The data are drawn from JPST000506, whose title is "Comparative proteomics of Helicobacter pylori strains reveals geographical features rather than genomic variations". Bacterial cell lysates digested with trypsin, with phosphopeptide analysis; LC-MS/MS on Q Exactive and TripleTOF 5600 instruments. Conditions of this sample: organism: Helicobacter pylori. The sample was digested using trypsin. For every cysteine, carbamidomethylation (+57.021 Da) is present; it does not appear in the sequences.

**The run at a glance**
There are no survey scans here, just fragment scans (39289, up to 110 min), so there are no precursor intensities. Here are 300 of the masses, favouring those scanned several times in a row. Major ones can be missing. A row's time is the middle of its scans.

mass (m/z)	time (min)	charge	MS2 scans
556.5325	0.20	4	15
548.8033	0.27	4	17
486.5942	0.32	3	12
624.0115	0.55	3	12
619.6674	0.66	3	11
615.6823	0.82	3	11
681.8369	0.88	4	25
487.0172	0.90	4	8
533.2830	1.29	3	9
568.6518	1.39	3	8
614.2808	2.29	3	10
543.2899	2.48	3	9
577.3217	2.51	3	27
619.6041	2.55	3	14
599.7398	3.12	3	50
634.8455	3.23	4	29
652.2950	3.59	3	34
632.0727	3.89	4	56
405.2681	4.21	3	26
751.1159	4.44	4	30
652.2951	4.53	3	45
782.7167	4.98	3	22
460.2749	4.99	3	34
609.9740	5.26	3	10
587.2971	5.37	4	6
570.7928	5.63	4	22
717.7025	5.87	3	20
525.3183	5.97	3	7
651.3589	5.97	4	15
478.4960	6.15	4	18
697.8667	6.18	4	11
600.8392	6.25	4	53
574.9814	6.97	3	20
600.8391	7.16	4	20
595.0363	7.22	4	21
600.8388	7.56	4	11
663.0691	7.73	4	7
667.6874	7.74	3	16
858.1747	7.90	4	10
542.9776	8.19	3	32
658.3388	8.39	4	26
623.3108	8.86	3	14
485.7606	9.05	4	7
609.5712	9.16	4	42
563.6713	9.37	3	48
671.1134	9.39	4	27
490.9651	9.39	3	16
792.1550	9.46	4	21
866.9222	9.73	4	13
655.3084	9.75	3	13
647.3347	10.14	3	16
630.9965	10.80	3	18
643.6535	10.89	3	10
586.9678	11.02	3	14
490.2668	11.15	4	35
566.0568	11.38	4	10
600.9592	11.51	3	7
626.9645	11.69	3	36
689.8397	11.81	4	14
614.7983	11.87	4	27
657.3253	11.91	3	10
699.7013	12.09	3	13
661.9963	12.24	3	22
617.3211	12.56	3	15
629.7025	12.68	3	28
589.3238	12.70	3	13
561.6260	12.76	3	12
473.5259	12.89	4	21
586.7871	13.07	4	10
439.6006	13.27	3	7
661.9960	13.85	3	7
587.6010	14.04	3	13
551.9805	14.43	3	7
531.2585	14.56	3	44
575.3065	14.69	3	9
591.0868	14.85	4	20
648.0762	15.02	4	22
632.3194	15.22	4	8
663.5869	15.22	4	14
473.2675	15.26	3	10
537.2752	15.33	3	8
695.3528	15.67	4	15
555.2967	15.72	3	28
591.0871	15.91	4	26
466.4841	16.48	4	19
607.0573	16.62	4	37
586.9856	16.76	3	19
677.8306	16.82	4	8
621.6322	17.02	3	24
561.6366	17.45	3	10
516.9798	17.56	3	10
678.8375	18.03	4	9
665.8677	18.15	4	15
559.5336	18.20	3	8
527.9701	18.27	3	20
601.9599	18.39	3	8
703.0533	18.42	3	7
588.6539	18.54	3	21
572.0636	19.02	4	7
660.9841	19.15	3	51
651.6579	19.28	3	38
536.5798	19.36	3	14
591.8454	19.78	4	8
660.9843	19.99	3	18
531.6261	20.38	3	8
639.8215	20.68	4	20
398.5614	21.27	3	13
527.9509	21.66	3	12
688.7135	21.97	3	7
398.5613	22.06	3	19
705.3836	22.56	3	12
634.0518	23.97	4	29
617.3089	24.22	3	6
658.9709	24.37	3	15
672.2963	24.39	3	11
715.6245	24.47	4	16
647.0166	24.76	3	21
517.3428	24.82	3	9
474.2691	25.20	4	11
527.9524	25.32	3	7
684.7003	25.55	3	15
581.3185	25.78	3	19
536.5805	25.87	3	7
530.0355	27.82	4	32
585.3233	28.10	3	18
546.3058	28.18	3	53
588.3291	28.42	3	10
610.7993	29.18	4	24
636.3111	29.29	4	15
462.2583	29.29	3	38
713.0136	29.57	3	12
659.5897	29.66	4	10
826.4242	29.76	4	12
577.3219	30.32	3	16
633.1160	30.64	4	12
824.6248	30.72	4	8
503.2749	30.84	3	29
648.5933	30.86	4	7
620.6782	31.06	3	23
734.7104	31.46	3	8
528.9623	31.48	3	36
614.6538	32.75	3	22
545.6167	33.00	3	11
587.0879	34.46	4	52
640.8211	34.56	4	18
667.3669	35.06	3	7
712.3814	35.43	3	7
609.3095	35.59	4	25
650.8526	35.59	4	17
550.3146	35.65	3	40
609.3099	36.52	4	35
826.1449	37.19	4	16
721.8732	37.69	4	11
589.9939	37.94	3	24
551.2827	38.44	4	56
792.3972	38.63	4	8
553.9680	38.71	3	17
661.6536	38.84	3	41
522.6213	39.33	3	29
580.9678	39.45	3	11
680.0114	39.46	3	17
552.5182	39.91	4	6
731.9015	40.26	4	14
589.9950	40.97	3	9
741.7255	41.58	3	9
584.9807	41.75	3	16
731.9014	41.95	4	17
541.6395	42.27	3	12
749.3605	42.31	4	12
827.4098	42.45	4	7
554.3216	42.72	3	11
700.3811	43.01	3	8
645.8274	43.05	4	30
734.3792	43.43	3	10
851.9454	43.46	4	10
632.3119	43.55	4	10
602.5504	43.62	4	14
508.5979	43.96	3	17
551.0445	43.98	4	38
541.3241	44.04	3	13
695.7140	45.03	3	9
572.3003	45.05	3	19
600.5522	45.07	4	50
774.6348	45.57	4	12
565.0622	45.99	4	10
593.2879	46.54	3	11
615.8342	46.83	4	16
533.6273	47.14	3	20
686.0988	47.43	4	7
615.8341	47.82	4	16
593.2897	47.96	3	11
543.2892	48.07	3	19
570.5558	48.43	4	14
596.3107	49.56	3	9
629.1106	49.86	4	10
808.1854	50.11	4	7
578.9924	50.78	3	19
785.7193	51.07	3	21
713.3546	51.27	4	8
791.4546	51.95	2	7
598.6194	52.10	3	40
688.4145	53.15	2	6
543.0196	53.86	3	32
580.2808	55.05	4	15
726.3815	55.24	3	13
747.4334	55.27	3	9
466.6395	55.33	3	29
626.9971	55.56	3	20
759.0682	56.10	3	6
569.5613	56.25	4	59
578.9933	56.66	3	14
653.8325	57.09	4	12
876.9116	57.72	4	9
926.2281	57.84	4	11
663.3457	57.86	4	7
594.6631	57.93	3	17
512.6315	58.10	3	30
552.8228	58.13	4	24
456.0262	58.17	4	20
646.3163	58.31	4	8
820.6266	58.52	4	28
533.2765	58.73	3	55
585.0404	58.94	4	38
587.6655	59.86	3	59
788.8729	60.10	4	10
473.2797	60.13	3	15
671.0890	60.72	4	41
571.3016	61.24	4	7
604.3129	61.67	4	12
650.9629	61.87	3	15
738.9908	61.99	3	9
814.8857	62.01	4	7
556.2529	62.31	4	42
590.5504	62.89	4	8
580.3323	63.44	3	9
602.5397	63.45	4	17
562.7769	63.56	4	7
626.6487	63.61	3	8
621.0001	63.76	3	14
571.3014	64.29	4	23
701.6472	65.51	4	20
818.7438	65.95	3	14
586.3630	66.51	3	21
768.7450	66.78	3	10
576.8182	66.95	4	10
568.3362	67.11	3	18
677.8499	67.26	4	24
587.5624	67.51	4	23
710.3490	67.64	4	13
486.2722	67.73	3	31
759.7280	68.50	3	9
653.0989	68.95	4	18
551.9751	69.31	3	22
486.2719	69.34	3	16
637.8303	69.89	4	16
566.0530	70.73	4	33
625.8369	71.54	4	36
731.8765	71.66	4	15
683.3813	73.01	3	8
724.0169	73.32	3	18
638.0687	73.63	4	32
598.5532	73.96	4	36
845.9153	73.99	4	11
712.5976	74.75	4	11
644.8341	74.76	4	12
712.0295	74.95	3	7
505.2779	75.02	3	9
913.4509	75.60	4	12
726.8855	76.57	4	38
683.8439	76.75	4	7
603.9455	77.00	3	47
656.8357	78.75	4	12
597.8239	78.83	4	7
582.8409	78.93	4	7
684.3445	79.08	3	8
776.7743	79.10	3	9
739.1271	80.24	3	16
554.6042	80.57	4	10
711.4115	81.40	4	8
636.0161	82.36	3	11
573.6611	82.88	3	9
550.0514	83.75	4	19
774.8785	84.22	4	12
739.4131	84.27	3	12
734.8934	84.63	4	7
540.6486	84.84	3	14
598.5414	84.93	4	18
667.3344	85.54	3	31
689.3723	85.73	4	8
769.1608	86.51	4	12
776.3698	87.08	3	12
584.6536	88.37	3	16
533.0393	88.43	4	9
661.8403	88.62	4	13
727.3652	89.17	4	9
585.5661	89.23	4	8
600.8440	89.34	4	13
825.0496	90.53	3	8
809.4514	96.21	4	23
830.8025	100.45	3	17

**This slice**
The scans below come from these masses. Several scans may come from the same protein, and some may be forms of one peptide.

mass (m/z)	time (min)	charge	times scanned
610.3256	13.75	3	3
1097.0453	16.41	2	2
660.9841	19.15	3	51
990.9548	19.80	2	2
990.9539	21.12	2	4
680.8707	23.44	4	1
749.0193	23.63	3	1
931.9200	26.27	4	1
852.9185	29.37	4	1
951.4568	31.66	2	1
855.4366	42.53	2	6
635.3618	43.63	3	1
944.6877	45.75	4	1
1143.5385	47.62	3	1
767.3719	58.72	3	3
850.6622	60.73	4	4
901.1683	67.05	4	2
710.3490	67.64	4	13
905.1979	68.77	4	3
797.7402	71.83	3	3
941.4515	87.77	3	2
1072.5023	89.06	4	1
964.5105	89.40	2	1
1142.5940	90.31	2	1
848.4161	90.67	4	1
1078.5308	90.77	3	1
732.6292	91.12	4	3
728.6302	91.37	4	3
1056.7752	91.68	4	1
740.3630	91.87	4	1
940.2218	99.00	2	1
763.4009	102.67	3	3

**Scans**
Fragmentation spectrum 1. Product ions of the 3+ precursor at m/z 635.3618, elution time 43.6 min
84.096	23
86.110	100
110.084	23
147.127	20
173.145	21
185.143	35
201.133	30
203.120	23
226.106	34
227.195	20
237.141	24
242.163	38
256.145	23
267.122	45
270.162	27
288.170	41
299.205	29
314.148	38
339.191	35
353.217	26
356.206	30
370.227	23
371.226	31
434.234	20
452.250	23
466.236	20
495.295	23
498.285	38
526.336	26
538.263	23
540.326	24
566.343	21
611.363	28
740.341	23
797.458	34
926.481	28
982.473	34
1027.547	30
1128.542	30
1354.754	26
Ions assigned: no assignments
Leading candidate: unknown

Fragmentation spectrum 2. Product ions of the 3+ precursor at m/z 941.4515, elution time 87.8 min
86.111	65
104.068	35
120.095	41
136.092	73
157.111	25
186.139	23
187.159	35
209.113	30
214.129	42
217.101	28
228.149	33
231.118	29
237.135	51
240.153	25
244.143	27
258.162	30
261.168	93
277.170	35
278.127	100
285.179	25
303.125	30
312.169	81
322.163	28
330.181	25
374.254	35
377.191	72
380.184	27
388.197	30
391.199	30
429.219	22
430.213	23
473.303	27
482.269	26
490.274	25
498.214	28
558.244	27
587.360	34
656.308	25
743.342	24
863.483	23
Ions assigned:
- 374.254: y_3
- 473.303: y_4
- 587.360: y_5
- 656.308: b_7-NH3
- 743.342: b_8-NH3
- 863.483: y_7
Leading candidate: VGTMGNLSDMFTYGVGIDTLYNVINK
ID confidence: possible

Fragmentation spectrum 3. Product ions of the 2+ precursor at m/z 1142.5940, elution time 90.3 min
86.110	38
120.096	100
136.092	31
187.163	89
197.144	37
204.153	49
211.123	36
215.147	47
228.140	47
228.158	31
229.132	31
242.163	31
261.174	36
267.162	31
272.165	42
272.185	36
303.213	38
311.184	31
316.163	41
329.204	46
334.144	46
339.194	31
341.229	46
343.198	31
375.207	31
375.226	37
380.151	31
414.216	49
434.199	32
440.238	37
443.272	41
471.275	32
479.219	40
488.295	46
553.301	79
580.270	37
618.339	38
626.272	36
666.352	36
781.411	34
Ions assigned:
- 215.147: b_2
- 272.165: b_3
- 303.213: y_3
- 343.198: b_4
- 553.301: b_6-NH3
- 618.339: y_6
- 781.411: y_7
Leading candidate: TIGALNLFLNIDAFYTDVVGK
ID confidence: probable

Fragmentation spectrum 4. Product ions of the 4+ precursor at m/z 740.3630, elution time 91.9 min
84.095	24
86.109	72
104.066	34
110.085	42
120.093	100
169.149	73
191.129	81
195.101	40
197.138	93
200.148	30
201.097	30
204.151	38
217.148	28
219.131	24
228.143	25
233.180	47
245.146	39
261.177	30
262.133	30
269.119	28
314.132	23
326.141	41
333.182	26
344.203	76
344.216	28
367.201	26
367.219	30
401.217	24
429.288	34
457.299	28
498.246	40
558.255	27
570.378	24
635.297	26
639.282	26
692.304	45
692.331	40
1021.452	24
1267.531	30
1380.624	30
Ions assigned:
- 201.097: b_2-H2O
- 367.201: y_3
- 498.246: y_4
- 635.297: y_5
- 692.331: y_6
- 1021.452: b_9
- 1267.531: y_11
- 1380.624: y_12
Leading candidate: AFNLAEMLMTPVFLLMDETVGHMYGK
ID confidence: probable

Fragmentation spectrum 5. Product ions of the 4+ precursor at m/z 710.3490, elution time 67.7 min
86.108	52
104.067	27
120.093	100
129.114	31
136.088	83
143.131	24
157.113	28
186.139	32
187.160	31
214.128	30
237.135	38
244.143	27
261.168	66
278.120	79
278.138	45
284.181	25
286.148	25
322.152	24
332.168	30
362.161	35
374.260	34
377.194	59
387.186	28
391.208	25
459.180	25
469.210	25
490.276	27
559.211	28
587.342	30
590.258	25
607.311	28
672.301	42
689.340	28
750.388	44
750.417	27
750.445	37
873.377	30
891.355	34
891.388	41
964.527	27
Ions assigned:
- 559.211: b_6-NH3
- 587.342: y_5
- 672.301: b_7-NH3
- 689.340: b_7
- 750.417: y_6
- 873.377: b_9-H2O
- 891.388: b_9
- 964.527: y_8
Leading candidate: VGTM[Oxidation]GNLSDMFTYGVGIDTLYNVINK
ID confidence: possible

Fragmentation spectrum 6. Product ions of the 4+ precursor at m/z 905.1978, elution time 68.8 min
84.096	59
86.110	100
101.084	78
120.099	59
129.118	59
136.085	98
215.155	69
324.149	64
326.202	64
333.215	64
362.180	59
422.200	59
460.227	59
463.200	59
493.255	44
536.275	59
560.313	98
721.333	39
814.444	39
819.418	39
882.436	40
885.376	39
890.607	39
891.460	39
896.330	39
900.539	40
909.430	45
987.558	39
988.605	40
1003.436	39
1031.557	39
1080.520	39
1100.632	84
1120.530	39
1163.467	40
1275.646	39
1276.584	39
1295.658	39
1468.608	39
Ions assigned: no assignments
Leading candidate: unidentified

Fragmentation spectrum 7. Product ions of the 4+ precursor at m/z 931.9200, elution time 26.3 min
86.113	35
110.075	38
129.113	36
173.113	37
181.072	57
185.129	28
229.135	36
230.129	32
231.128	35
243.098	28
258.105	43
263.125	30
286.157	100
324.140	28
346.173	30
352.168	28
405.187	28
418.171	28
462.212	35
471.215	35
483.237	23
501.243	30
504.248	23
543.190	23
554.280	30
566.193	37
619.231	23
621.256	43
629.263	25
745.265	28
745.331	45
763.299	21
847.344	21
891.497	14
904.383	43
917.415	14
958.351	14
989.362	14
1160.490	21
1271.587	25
Ions assigned:
- 619.231: b_6
- 745.265: b_8-H2O
- 763.299: b_8
- 1160.490: b_13-H2O
Leading candidate: QCGATTSGATTAAATSNSPCFQGNLSLYNEMVSSIK
ID confidence: possible

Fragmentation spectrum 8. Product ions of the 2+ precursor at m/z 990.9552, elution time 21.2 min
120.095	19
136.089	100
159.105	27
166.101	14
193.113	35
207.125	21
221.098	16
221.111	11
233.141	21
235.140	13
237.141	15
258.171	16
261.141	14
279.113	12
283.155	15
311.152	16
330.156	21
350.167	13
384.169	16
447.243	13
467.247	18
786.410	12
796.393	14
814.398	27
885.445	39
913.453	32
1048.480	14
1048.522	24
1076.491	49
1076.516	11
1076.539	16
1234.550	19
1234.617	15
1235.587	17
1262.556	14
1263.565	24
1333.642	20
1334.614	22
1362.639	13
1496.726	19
Ions assigned:
- 283.155: a_2
- 467.247: b_3
- 796.393: b_6-H2O
- 814.398: b_6
- 913.453: b_7
- 1048.522: a_8
- 1076.516: b_8
- 1262.556: b_9
- 1496.726: y_12-H2O
Leading candidate: YFRPYSVYWVYGYAF
ID confidence: probable

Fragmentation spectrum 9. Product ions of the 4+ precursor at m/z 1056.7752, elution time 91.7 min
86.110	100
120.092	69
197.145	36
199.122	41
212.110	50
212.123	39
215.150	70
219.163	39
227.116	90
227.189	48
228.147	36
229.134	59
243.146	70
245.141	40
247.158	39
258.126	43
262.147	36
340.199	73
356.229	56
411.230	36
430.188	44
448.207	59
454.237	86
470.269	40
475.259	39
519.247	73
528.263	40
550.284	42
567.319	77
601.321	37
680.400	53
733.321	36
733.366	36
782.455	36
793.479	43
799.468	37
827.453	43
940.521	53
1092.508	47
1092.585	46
Ions assigned:
- 227.116: b_2-H2O
- 262.147: y_2
- 411.230: internal-PELA
- 430.188: y_4-H2O
- 448.207: y_4
- 454.237: b_4-H2O
- 470.269: internal-NLEL
- 475.259: internal-FVID
- 519.247: y_5
- 567.319: internal-PNLEL
- 601.321: b_5
- 680.400: internal-PNLELL
- 733.321: y_7
- 799.468: a_7
- 827.453: b_7
- 940.521: b_8
- 1092.585: y_10
Leading candidate: FPNLELLLIESGGDNLSATFNPELADFTIFVIDVAEGDK
ID confidence: possible

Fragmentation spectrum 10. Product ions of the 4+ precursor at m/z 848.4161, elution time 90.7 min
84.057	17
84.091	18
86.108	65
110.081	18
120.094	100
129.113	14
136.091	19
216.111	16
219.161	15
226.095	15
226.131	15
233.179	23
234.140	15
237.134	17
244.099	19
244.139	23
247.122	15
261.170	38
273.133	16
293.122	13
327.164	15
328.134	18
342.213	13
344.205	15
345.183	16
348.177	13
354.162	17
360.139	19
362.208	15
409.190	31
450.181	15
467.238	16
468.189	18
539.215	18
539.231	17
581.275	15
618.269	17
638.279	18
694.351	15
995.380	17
Ions assigned:
- 244.139: y_2-NH3
- 344.205: y_3-H2O
- 345.183: y_3-NH3
- 362.208: y_3
- 618.269: b_6-H2O
- 995.380: b_9
Leading candidate: LSGNTYEDDFIENFFVANTHDILLFITNK
ID confidence: possible

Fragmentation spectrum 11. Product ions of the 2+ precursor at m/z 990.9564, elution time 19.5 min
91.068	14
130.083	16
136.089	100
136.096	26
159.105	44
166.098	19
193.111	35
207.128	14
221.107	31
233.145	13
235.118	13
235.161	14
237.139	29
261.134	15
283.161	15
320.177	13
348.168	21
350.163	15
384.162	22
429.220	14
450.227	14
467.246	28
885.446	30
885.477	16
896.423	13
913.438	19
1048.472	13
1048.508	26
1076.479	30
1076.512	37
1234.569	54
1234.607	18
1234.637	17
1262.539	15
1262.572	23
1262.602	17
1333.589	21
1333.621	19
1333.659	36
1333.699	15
Same precursor as scan 8, but 2 min earlier. The peaks in common include scan 8's b_3, b_7 and b_8.
Ions assigned:
- 450.227: b_3-NH3
- 467.246: b_3
- 896.423: b_7-NH3
- 913.438: b_7
- 1076.512: b_8
- 1234.607: a_9
- 1262.602: b_9
Leading candidate: YFRPYSVYWVYGYAF
ID confidence: probable

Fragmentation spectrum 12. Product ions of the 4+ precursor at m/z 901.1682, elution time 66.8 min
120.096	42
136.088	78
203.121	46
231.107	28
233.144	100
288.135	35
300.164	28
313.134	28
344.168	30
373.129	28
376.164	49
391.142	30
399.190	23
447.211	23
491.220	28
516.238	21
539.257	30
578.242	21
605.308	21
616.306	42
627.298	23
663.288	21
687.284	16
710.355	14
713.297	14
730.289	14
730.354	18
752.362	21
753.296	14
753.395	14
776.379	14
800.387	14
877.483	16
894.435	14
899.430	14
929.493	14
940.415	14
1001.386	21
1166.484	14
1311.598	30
Ions assigned: no assignments
Leading candidate: none found

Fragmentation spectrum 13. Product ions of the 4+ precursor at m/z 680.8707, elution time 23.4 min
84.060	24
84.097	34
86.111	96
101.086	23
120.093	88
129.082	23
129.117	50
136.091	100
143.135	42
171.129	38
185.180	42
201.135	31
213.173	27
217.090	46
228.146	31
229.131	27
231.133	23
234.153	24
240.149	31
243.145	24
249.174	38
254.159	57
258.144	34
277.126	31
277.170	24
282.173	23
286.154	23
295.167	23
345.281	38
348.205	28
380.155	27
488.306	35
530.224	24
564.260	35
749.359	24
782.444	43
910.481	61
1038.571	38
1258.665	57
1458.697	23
Ions assigned:
- 129.117: Imm-R
- 217.090: b_2
- 258.144: internal-TVG
- 380.155: b_3
- 488.306: y_4
- 564.260: b_5
- 782.444: y_6
- 910.481: y_7
- 1038.571: y_8
- 1258.665: y_10
Leading candidate: TDYLAVMQGLGLTVGYKQFFGQKR
ID confidence: probable

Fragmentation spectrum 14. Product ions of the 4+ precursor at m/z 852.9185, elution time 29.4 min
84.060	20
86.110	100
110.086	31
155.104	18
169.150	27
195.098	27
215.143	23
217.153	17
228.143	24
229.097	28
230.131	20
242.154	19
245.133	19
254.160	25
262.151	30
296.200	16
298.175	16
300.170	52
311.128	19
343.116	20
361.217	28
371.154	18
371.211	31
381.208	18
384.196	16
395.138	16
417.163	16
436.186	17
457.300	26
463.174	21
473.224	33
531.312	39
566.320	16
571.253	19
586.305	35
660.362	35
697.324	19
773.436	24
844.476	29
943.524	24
Ions assigned:
- 245.133: b_2
- 262.151: y_2
- 361.217: y_3
- 473.224: b_4
- 531.312: y_5
- 586.305: b_5
- 660.362: y_6
- 697.324: b_6-NH3
- 773.436: y_7
- 844.476: y_8
- 943.524: y_9
Leading candidate: LMNNLQSQCTSNINSITQM[Oxidation]ASIVALEGLVDK
ID confidence: probable

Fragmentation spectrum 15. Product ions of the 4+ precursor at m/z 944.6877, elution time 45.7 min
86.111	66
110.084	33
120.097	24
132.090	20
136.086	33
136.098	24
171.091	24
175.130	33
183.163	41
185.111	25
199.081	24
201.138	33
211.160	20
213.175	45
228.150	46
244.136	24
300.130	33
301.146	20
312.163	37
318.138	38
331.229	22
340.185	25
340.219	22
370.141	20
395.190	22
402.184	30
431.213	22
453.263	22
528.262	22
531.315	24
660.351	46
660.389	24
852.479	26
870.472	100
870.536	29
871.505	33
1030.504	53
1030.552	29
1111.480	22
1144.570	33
Ions assigned:
- 300.130: b_3-H2O
- 318.138: b_3
- 340.185: internal-PIE
- 431.213: b_4
- 453.263: internal-PIEL
- 528.262: internal-HYLN
- 531.315: y_5
- 660.351: y_6
- 852.479: y_8-H2O
- 870.536: y_8
- 1030.552: y_9
- 1144.570: y_10
Leading candidate: TTDLNNM[Oxidation]CMFDGYTHYLNLVLVNCPIELSGVR
ID confidence: unlikely
Runners-up: TTDLNNMCM[Oxidation]FDGYTHYLNLVLVNCPIELSGVR (unlikely)
Localization is not certain.

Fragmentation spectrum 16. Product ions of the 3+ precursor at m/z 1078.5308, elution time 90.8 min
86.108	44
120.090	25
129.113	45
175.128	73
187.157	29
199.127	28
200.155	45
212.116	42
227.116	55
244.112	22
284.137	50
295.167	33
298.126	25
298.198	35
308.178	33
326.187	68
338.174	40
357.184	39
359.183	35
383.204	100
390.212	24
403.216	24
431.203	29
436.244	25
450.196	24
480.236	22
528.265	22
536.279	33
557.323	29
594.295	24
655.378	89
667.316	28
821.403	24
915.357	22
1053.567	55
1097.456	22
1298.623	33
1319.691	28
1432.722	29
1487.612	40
Ions assigned:
- 129.113: Imm-R
- 308.178: internal-HGL
- 383.204: b_4
- 655.378: y_5
- 1053.567: y_9
- 1319.691: y_11
- 1432.722: y_12
Leading candidate: [Gln->pyro-Glu]-QTIGADLPEGFQTAEFLLEHGLIDMIVHR
ID confidence: possible

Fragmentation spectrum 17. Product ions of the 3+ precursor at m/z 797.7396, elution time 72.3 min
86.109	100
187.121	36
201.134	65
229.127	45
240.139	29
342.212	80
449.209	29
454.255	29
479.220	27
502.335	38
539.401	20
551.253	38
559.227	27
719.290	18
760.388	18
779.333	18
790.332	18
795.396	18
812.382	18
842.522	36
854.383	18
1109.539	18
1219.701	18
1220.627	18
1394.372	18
Ions assigned: no assignments
Leading candidate: none found

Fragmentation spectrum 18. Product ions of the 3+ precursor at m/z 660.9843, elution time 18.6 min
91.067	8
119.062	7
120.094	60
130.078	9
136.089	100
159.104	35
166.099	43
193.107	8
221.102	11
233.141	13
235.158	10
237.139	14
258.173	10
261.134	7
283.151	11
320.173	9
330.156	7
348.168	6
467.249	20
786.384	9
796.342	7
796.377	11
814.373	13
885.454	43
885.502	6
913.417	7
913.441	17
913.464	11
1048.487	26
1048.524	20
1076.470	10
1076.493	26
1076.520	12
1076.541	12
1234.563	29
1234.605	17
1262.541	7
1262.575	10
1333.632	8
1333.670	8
The same neutral mass as scan 11, at another charge. Recurring here: scan 11's b_3, b_8 and b_9.
Ions assigned:
- 283.151: a_2
- 467.249: b_3
- 786.384: a_6
- 796.377: b_6-H2O
- 814.373: b_6
- 885.454: a_7
- 913.464: b_7
- 1048.524: a_8
- 1076.520: b_8
- 1234.605: a_9
- 1262.575: b_9
Leading candidate: YFRPYSVYWVYGYAF
ID confidence: probable

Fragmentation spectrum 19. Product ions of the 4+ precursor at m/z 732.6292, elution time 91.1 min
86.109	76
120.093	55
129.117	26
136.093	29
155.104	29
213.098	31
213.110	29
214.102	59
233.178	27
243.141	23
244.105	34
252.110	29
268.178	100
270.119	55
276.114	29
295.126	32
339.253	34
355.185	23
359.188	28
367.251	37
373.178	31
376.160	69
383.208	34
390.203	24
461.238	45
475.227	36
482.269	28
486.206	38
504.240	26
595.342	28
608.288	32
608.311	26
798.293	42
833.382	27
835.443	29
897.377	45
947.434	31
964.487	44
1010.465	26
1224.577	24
Ions assigned:
- 373.178: y_3-NH3
- 390.203: y_3
- 461.238: y_4
- 475.227: internal-PDYV
- 608.311: y_5
- 798.293: b_6
- 833.382: b_7-CH4SO
- 835.443: y_7
- 897.377: b_7
- 947.434: y_8-NH3
- 964.487: y_8
- 1010.465: b_8
Leading candidate: FM[Oxidation]QPDYVLVIDPGLVFIENIFANEK
ID confidence: probable

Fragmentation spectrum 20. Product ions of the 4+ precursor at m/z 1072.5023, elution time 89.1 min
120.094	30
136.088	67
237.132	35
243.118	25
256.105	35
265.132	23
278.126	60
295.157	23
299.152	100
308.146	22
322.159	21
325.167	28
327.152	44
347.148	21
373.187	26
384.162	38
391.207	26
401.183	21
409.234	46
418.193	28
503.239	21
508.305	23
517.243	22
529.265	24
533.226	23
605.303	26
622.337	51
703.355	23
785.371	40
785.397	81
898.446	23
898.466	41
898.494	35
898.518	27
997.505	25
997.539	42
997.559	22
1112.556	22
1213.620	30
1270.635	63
Ions assigned:
- 384.162: b_3
- 391.207: y_3-H2O
- 409.234: y_3
- 508.305: y_4
- 605.303: y_5-NH3
- 622.337: y_5
- 785.397: y_6
- 898.466: y_7
- 997.539: y_8
- 1112.556: y_9
- 1213.620: y_10
- 1270.635: y_11
Leading candidate: YYGFFSYNGAGVGNGPTYNQVNLLTYGVGTDVLYNVFSR
ID confidence: probable

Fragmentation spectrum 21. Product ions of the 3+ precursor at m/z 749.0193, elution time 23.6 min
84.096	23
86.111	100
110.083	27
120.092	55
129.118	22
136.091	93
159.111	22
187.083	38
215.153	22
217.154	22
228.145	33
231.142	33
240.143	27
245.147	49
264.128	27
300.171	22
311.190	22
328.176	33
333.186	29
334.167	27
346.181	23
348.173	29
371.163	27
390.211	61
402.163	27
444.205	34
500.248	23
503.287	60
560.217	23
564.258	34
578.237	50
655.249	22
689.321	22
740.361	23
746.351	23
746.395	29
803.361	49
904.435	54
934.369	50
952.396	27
Ions assigned:
- 187.083: y_4-NH3 2+
- 328.176: b_3-H2O
- 333.186: y_3
- 346.181: b_3
- 390.211: y_4
- 444.205: y_10-NH3 2+
- 500.248: y_11-H2O 2+
- 503.287: y_5
- 564.258: b_5
- 578.237: internal-PFMSD
- 689.321: y_7
- 746.351: y_8
- 803.361: y_9
- 904.435: y_10
- 934.369: b_8-H2O
- 952.396: b_8
Leading candidate: TPFMSDWSYLITGGGEIGGEK
ID confidence: confident

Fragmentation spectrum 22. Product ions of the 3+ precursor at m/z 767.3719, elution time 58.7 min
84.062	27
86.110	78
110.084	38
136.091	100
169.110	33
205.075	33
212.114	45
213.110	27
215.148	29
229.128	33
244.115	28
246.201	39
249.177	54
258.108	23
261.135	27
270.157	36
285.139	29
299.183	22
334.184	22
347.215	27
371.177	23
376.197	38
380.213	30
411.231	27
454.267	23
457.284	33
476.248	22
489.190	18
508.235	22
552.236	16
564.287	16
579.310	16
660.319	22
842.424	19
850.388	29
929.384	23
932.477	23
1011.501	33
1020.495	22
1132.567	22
Ions assigned: no assignments
Leading candidate: unknown

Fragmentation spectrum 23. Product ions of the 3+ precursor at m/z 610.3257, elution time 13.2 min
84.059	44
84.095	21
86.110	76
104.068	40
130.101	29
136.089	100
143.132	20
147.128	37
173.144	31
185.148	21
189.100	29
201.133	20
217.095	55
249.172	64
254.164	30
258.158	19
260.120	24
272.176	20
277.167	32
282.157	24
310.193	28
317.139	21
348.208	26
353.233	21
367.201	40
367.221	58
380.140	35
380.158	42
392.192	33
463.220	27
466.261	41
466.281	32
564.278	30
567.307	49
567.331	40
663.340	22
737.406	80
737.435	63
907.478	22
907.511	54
Ions assigned:
- 367.201: y_3
- 380.140: b_3
- 463.220: internal-DYLA
- 466.261: y_4
- 564.278: b_5
- 567.307: y_5
- 663.340: b_6
- 737.406: y_7
- 907.511: y_9
Leading candidate: TDYLAVMQGLGLTVGYK
ID confidence: confident

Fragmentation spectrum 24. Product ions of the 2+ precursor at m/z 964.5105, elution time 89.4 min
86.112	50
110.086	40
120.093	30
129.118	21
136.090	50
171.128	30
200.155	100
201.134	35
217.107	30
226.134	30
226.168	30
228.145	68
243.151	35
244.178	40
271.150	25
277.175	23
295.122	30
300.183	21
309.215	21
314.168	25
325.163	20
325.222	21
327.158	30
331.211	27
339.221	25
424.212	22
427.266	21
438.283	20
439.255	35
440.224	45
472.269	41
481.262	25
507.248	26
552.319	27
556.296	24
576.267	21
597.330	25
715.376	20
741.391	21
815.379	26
Ions assigned: no assignments
Leading candidate: not identified

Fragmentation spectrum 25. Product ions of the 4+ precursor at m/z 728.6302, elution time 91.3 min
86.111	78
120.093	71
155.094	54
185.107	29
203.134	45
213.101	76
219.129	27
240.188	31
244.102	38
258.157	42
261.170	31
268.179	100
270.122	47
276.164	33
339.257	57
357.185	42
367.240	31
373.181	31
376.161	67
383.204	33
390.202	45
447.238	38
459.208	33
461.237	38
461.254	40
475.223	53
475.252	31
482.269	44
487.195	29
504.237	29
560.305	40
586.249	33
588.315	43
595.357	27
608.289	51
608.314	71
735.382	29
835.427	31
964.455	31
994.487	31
Relative to scan 19, the neutral mass is about 16.00 Da lighter. The peaks in common include scan 19's y_3, y_4, y_5 and y_7. Moved by the same mass: scan 19's b_8 to 994.487.
Ions assigned:
- 258.157: y_2-H2O
- 276.164: y_2
- 357.185: internal-IEN
- 367.240: internal-PGLV
- 373.181: y_3-NH3
- 376.161: internal-PDY
- 390.202: y_3
- 461.237: y_4
- 475.223: internal-PDYV
- 487.195: b_4-NH3
- 504.237: b_4
- 588.315: internal-PDYVL
- 608.314: y_5
- 835.427: y_7
- 964.455: y_8
- 994.487: b_8
Leading candidate: FMQPDYVLVIDPGLVFIENIFANEK
ID confidence: probable

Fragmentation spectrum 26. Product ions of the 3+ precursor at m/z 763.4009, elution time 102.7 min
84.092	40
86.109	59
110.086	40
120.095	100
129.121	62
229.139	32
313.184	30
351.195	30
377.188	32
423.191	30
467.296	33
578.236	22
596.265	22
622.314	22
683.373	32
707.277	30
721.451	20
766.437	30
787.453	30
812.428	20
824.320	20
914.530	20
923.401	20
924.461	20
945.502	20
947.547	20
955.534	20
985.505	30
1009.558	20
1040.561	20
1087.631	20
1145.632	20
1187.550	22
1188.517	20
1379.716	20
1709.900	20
Ions assigned: no assignments
Leading candidate: no peptide assigned

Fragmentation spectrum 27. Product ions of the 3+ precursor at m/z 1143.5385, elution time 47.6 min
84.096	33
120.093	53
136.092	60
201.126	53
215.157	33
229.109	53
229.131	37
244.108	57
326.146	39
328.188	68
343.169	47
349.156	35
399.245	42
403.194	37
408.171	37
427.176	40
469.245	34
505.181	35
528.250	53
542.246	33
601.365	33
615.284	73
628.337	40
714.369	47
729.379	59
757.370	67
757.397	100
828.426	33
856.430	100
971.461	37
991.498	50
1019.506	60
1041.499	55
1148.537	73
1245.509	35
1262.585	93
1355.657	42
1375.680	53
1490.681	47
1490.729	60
Ions assigned:
- 349.156: y_6-NH3 2+
- 528.250: y_4
- 615.284: y_5
- 628.337: b_5
- 714.369: y_6
- 729.379: a_6
- 757.397: b_6
- 856.430: b_7
- 1019.506: b_8
- 1041.499: y_9
- 1148.537: b_9
- 1262.585: b_10
- 1355.657: y_12
- 1375.680: b_11
- 1490.729: b_12
Leading candidate: RTEIQEVYENIDIEDLIANEPMVVSMSYK
ID confidence: probable

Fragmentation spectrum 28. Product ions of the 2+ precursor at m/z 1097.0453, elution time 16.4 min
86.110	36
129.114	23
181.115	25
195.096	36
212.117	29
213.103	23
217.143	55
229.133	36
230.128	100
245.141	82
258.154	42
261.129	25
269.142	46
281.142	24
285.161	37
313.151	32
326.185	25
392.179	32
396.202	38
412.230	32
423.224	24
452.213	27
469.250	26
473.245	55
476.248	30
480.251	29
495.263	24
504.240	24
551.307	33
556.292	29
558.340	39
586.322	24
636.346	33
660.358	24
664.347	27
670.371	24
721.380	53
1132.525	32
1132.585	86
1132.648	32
Ions assigned:
- 258.154: y_2-H2O
- 313.151: b_3-CH4SO
- 423.224: y_3
- 480.251: y_4
- 664.347: y_6
- 721.380: y_7
- 1132.585: y_11
Leading candidate: TQM[Oxidation]PFLDLVPSNLGLAGFEK
ID confidence: probable

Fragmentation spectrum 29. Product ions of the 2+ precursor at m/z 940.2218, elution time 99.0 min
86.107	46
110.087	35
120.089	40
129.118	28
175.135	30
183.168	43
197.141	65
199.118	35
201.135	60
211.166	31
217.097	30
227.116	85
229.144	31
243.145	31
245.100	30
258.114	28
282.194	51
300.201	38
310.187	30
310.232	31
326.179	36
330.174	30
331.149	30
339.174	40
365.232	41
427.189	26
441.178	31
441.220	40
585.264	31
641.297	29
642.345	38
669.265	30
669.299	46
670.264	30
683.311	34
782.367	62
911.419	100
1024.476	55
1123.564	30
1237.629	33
Ions assigned: no assignments
Leading candidate: unidentified

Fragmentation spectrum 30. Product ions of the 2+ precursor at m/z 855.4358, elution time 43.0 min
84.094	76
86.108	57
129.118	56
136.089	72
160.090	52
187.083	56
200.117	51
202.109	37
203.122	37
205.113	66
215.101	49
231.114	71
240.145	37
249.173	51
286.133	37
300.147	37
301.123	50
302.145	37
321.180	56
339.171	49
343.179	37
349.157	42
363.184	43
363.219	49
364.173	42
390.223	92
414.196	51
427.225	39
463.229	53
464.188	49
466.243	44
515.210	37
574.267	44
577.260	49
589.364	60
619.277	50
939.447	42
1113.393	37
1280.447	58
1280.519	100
Ions assigned: no assignments
Leading candidate: unidentified

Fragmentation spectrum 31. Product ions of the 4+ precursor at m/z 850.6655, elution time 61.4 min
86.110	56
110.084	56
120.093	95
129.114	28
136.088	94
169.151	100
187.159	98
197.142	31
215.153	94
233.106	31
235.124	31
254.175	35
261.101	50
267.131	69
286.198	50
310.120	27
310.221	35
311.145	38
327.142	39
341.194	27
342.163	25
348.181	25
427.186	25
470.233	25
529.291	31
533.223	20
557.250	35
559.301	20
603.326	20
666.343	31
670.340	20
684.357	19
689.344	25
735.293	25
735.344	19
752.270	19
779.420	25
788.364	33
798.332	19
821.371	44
Ions assigned: no assignments
Leading candidate: no reliable match

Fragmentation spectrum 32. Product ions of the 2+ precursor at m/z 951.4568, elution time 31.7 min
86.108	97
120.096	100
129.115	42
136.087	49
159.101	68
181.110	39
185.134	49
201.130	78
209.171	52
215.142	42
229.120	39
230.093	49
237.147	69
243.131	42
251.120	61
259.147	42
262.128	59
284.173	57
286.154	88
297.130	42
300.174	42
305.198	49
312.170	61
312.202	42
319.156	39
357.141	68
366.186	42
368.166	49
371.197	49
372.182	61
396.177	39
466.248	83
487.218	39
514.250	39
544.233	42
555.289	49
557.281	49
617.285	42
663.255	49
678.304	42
Ions assigned: no assignments
Leading candidate: not identified

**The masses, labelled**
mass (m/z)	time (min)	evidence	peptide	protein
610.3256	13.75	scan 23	TDYLAVMQGLGLTVGYK	Outer membrane protein (A0A0K9MUM7)
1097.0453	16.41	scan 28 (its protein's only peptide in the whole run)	TQM[Oxidation]PFLDLVPSNLGLAGFEK	ParA family protein (A0A1Q2PBS4) (rests on one peptide)
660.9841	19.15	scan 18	YFRPYSVYWVYGYAF	alpB
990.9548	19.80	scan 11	YFRPYSVYWVYGYAF	alpB
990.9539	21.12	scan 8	YFRPYSVYWVYGYAF	alpB
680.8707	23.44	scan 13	TDYLAVMQGLGLTVGYKQFFGQKR	a variant or close relative of Outer membrane protein (A0A0K9MUM7)
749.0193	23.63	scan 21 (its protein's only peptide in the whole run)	TPFMSDWSYLITGGGEIGGEK	Lipopolysaccharide biosynthesis protein (A0A238GXD0) (rests on one peptide)
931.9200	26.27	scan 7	QCGATTSGATTAAATSNSPCFQGNLSLYNEMVSSIK (uncertain)	a variant or close relative of alpB, if the peptide is right
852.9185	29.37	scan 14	LMNNLQSQCTSNINSITQM[Oxidation]ASIVALEGLVDK	Aminotransferase (A0A438PUB5)
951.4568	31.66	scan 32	unknown	-
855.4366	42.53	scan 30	unknown	-
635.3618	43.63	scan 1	unknown	-
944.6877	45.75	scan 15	TTDLNNM[Oxidation]CMFDGYTHYLNLVLVNCPIELSGVR (only a guess)	ureH, if the peptide is right
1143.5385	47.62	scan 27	RTEIQEVYENIDIEDLIANEPMVVSMSYK	gyrA
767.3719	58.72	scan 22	unknown	-
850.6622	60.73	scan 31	unknown	-
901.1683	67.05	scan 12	unknown	-
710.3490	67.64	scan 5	VGTM[Oxidation]GNLSDMFTYGVGIDTLYNVINK (uncertain)	Outer membrane protein (A0A0K9MUM7), if the peptide is right
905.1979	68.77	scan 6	unknown	-
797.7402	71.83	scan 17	unknown	-
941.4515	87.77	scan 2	VGTMGNLSDMFTYGVGIDTLYNVINK (uncertain)	Outer membrane protein (A0A0K9MUM7), if the peptide is right
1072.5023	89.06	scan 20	YYGFFSYNGAGVGNGPTYNQVNLLTYGVGTDVLYNVFSR	alpB
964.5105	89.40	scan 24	unknown	-
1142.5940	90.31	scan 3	TIGALNLFLNIDAFYTDVVGK	Methyl-accepting chemotaxis protein (A0A7K1NZ06)
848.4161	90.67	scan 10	LSGNTYEDDFIENFFVANTHDILLFITNK (uncertain)	gyrA, if the peptide is right
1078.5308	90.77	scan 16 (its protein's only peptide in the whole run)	[Gln->pyro-Glu]-QTIGADLPEGFQTAEFLLEHGLIDMIVHR (uncertain)	accD, if the peptide is right (rests on one peptide)
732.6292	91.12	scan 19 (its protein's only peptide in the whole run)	FM[Oxidation]QPDYVLVIDPGLVFIENIFANEK	porG (rests on one peptide)
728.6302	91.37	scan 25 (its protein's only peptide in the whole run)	FMQPDYVLVIDPGLVFIENIFANEK	porG (rests on one peptide)
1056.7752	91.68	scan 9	FPNLELLLIESGGDNLSATFNPELADFTIFVIDVAEGDK (uncertain)	ureG, if the peptide is right
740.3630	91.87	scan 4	AFNLAEMLMTPVFLLMDETVGHMYGK	2-oxoglutarate synthase subunit alpha (A0A7K1P0Y5)
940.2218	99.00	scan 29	unknown	-
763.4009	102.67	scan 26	unknown	-

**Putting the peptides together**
- Scans 8, 11, 18 and 20: 2 peptides of Adhesin (alpB, A0PAR1). These scans cover residues 382-420 and 511-525 of its 525 residues. Scan 7 may belong here too.
- Scans 13 and 23: 2 peptides of Outer membrane protein (BIZ48_03215, A0A0K9MUM7) or of its close relatives. Scans 2 and 5 may belong here too.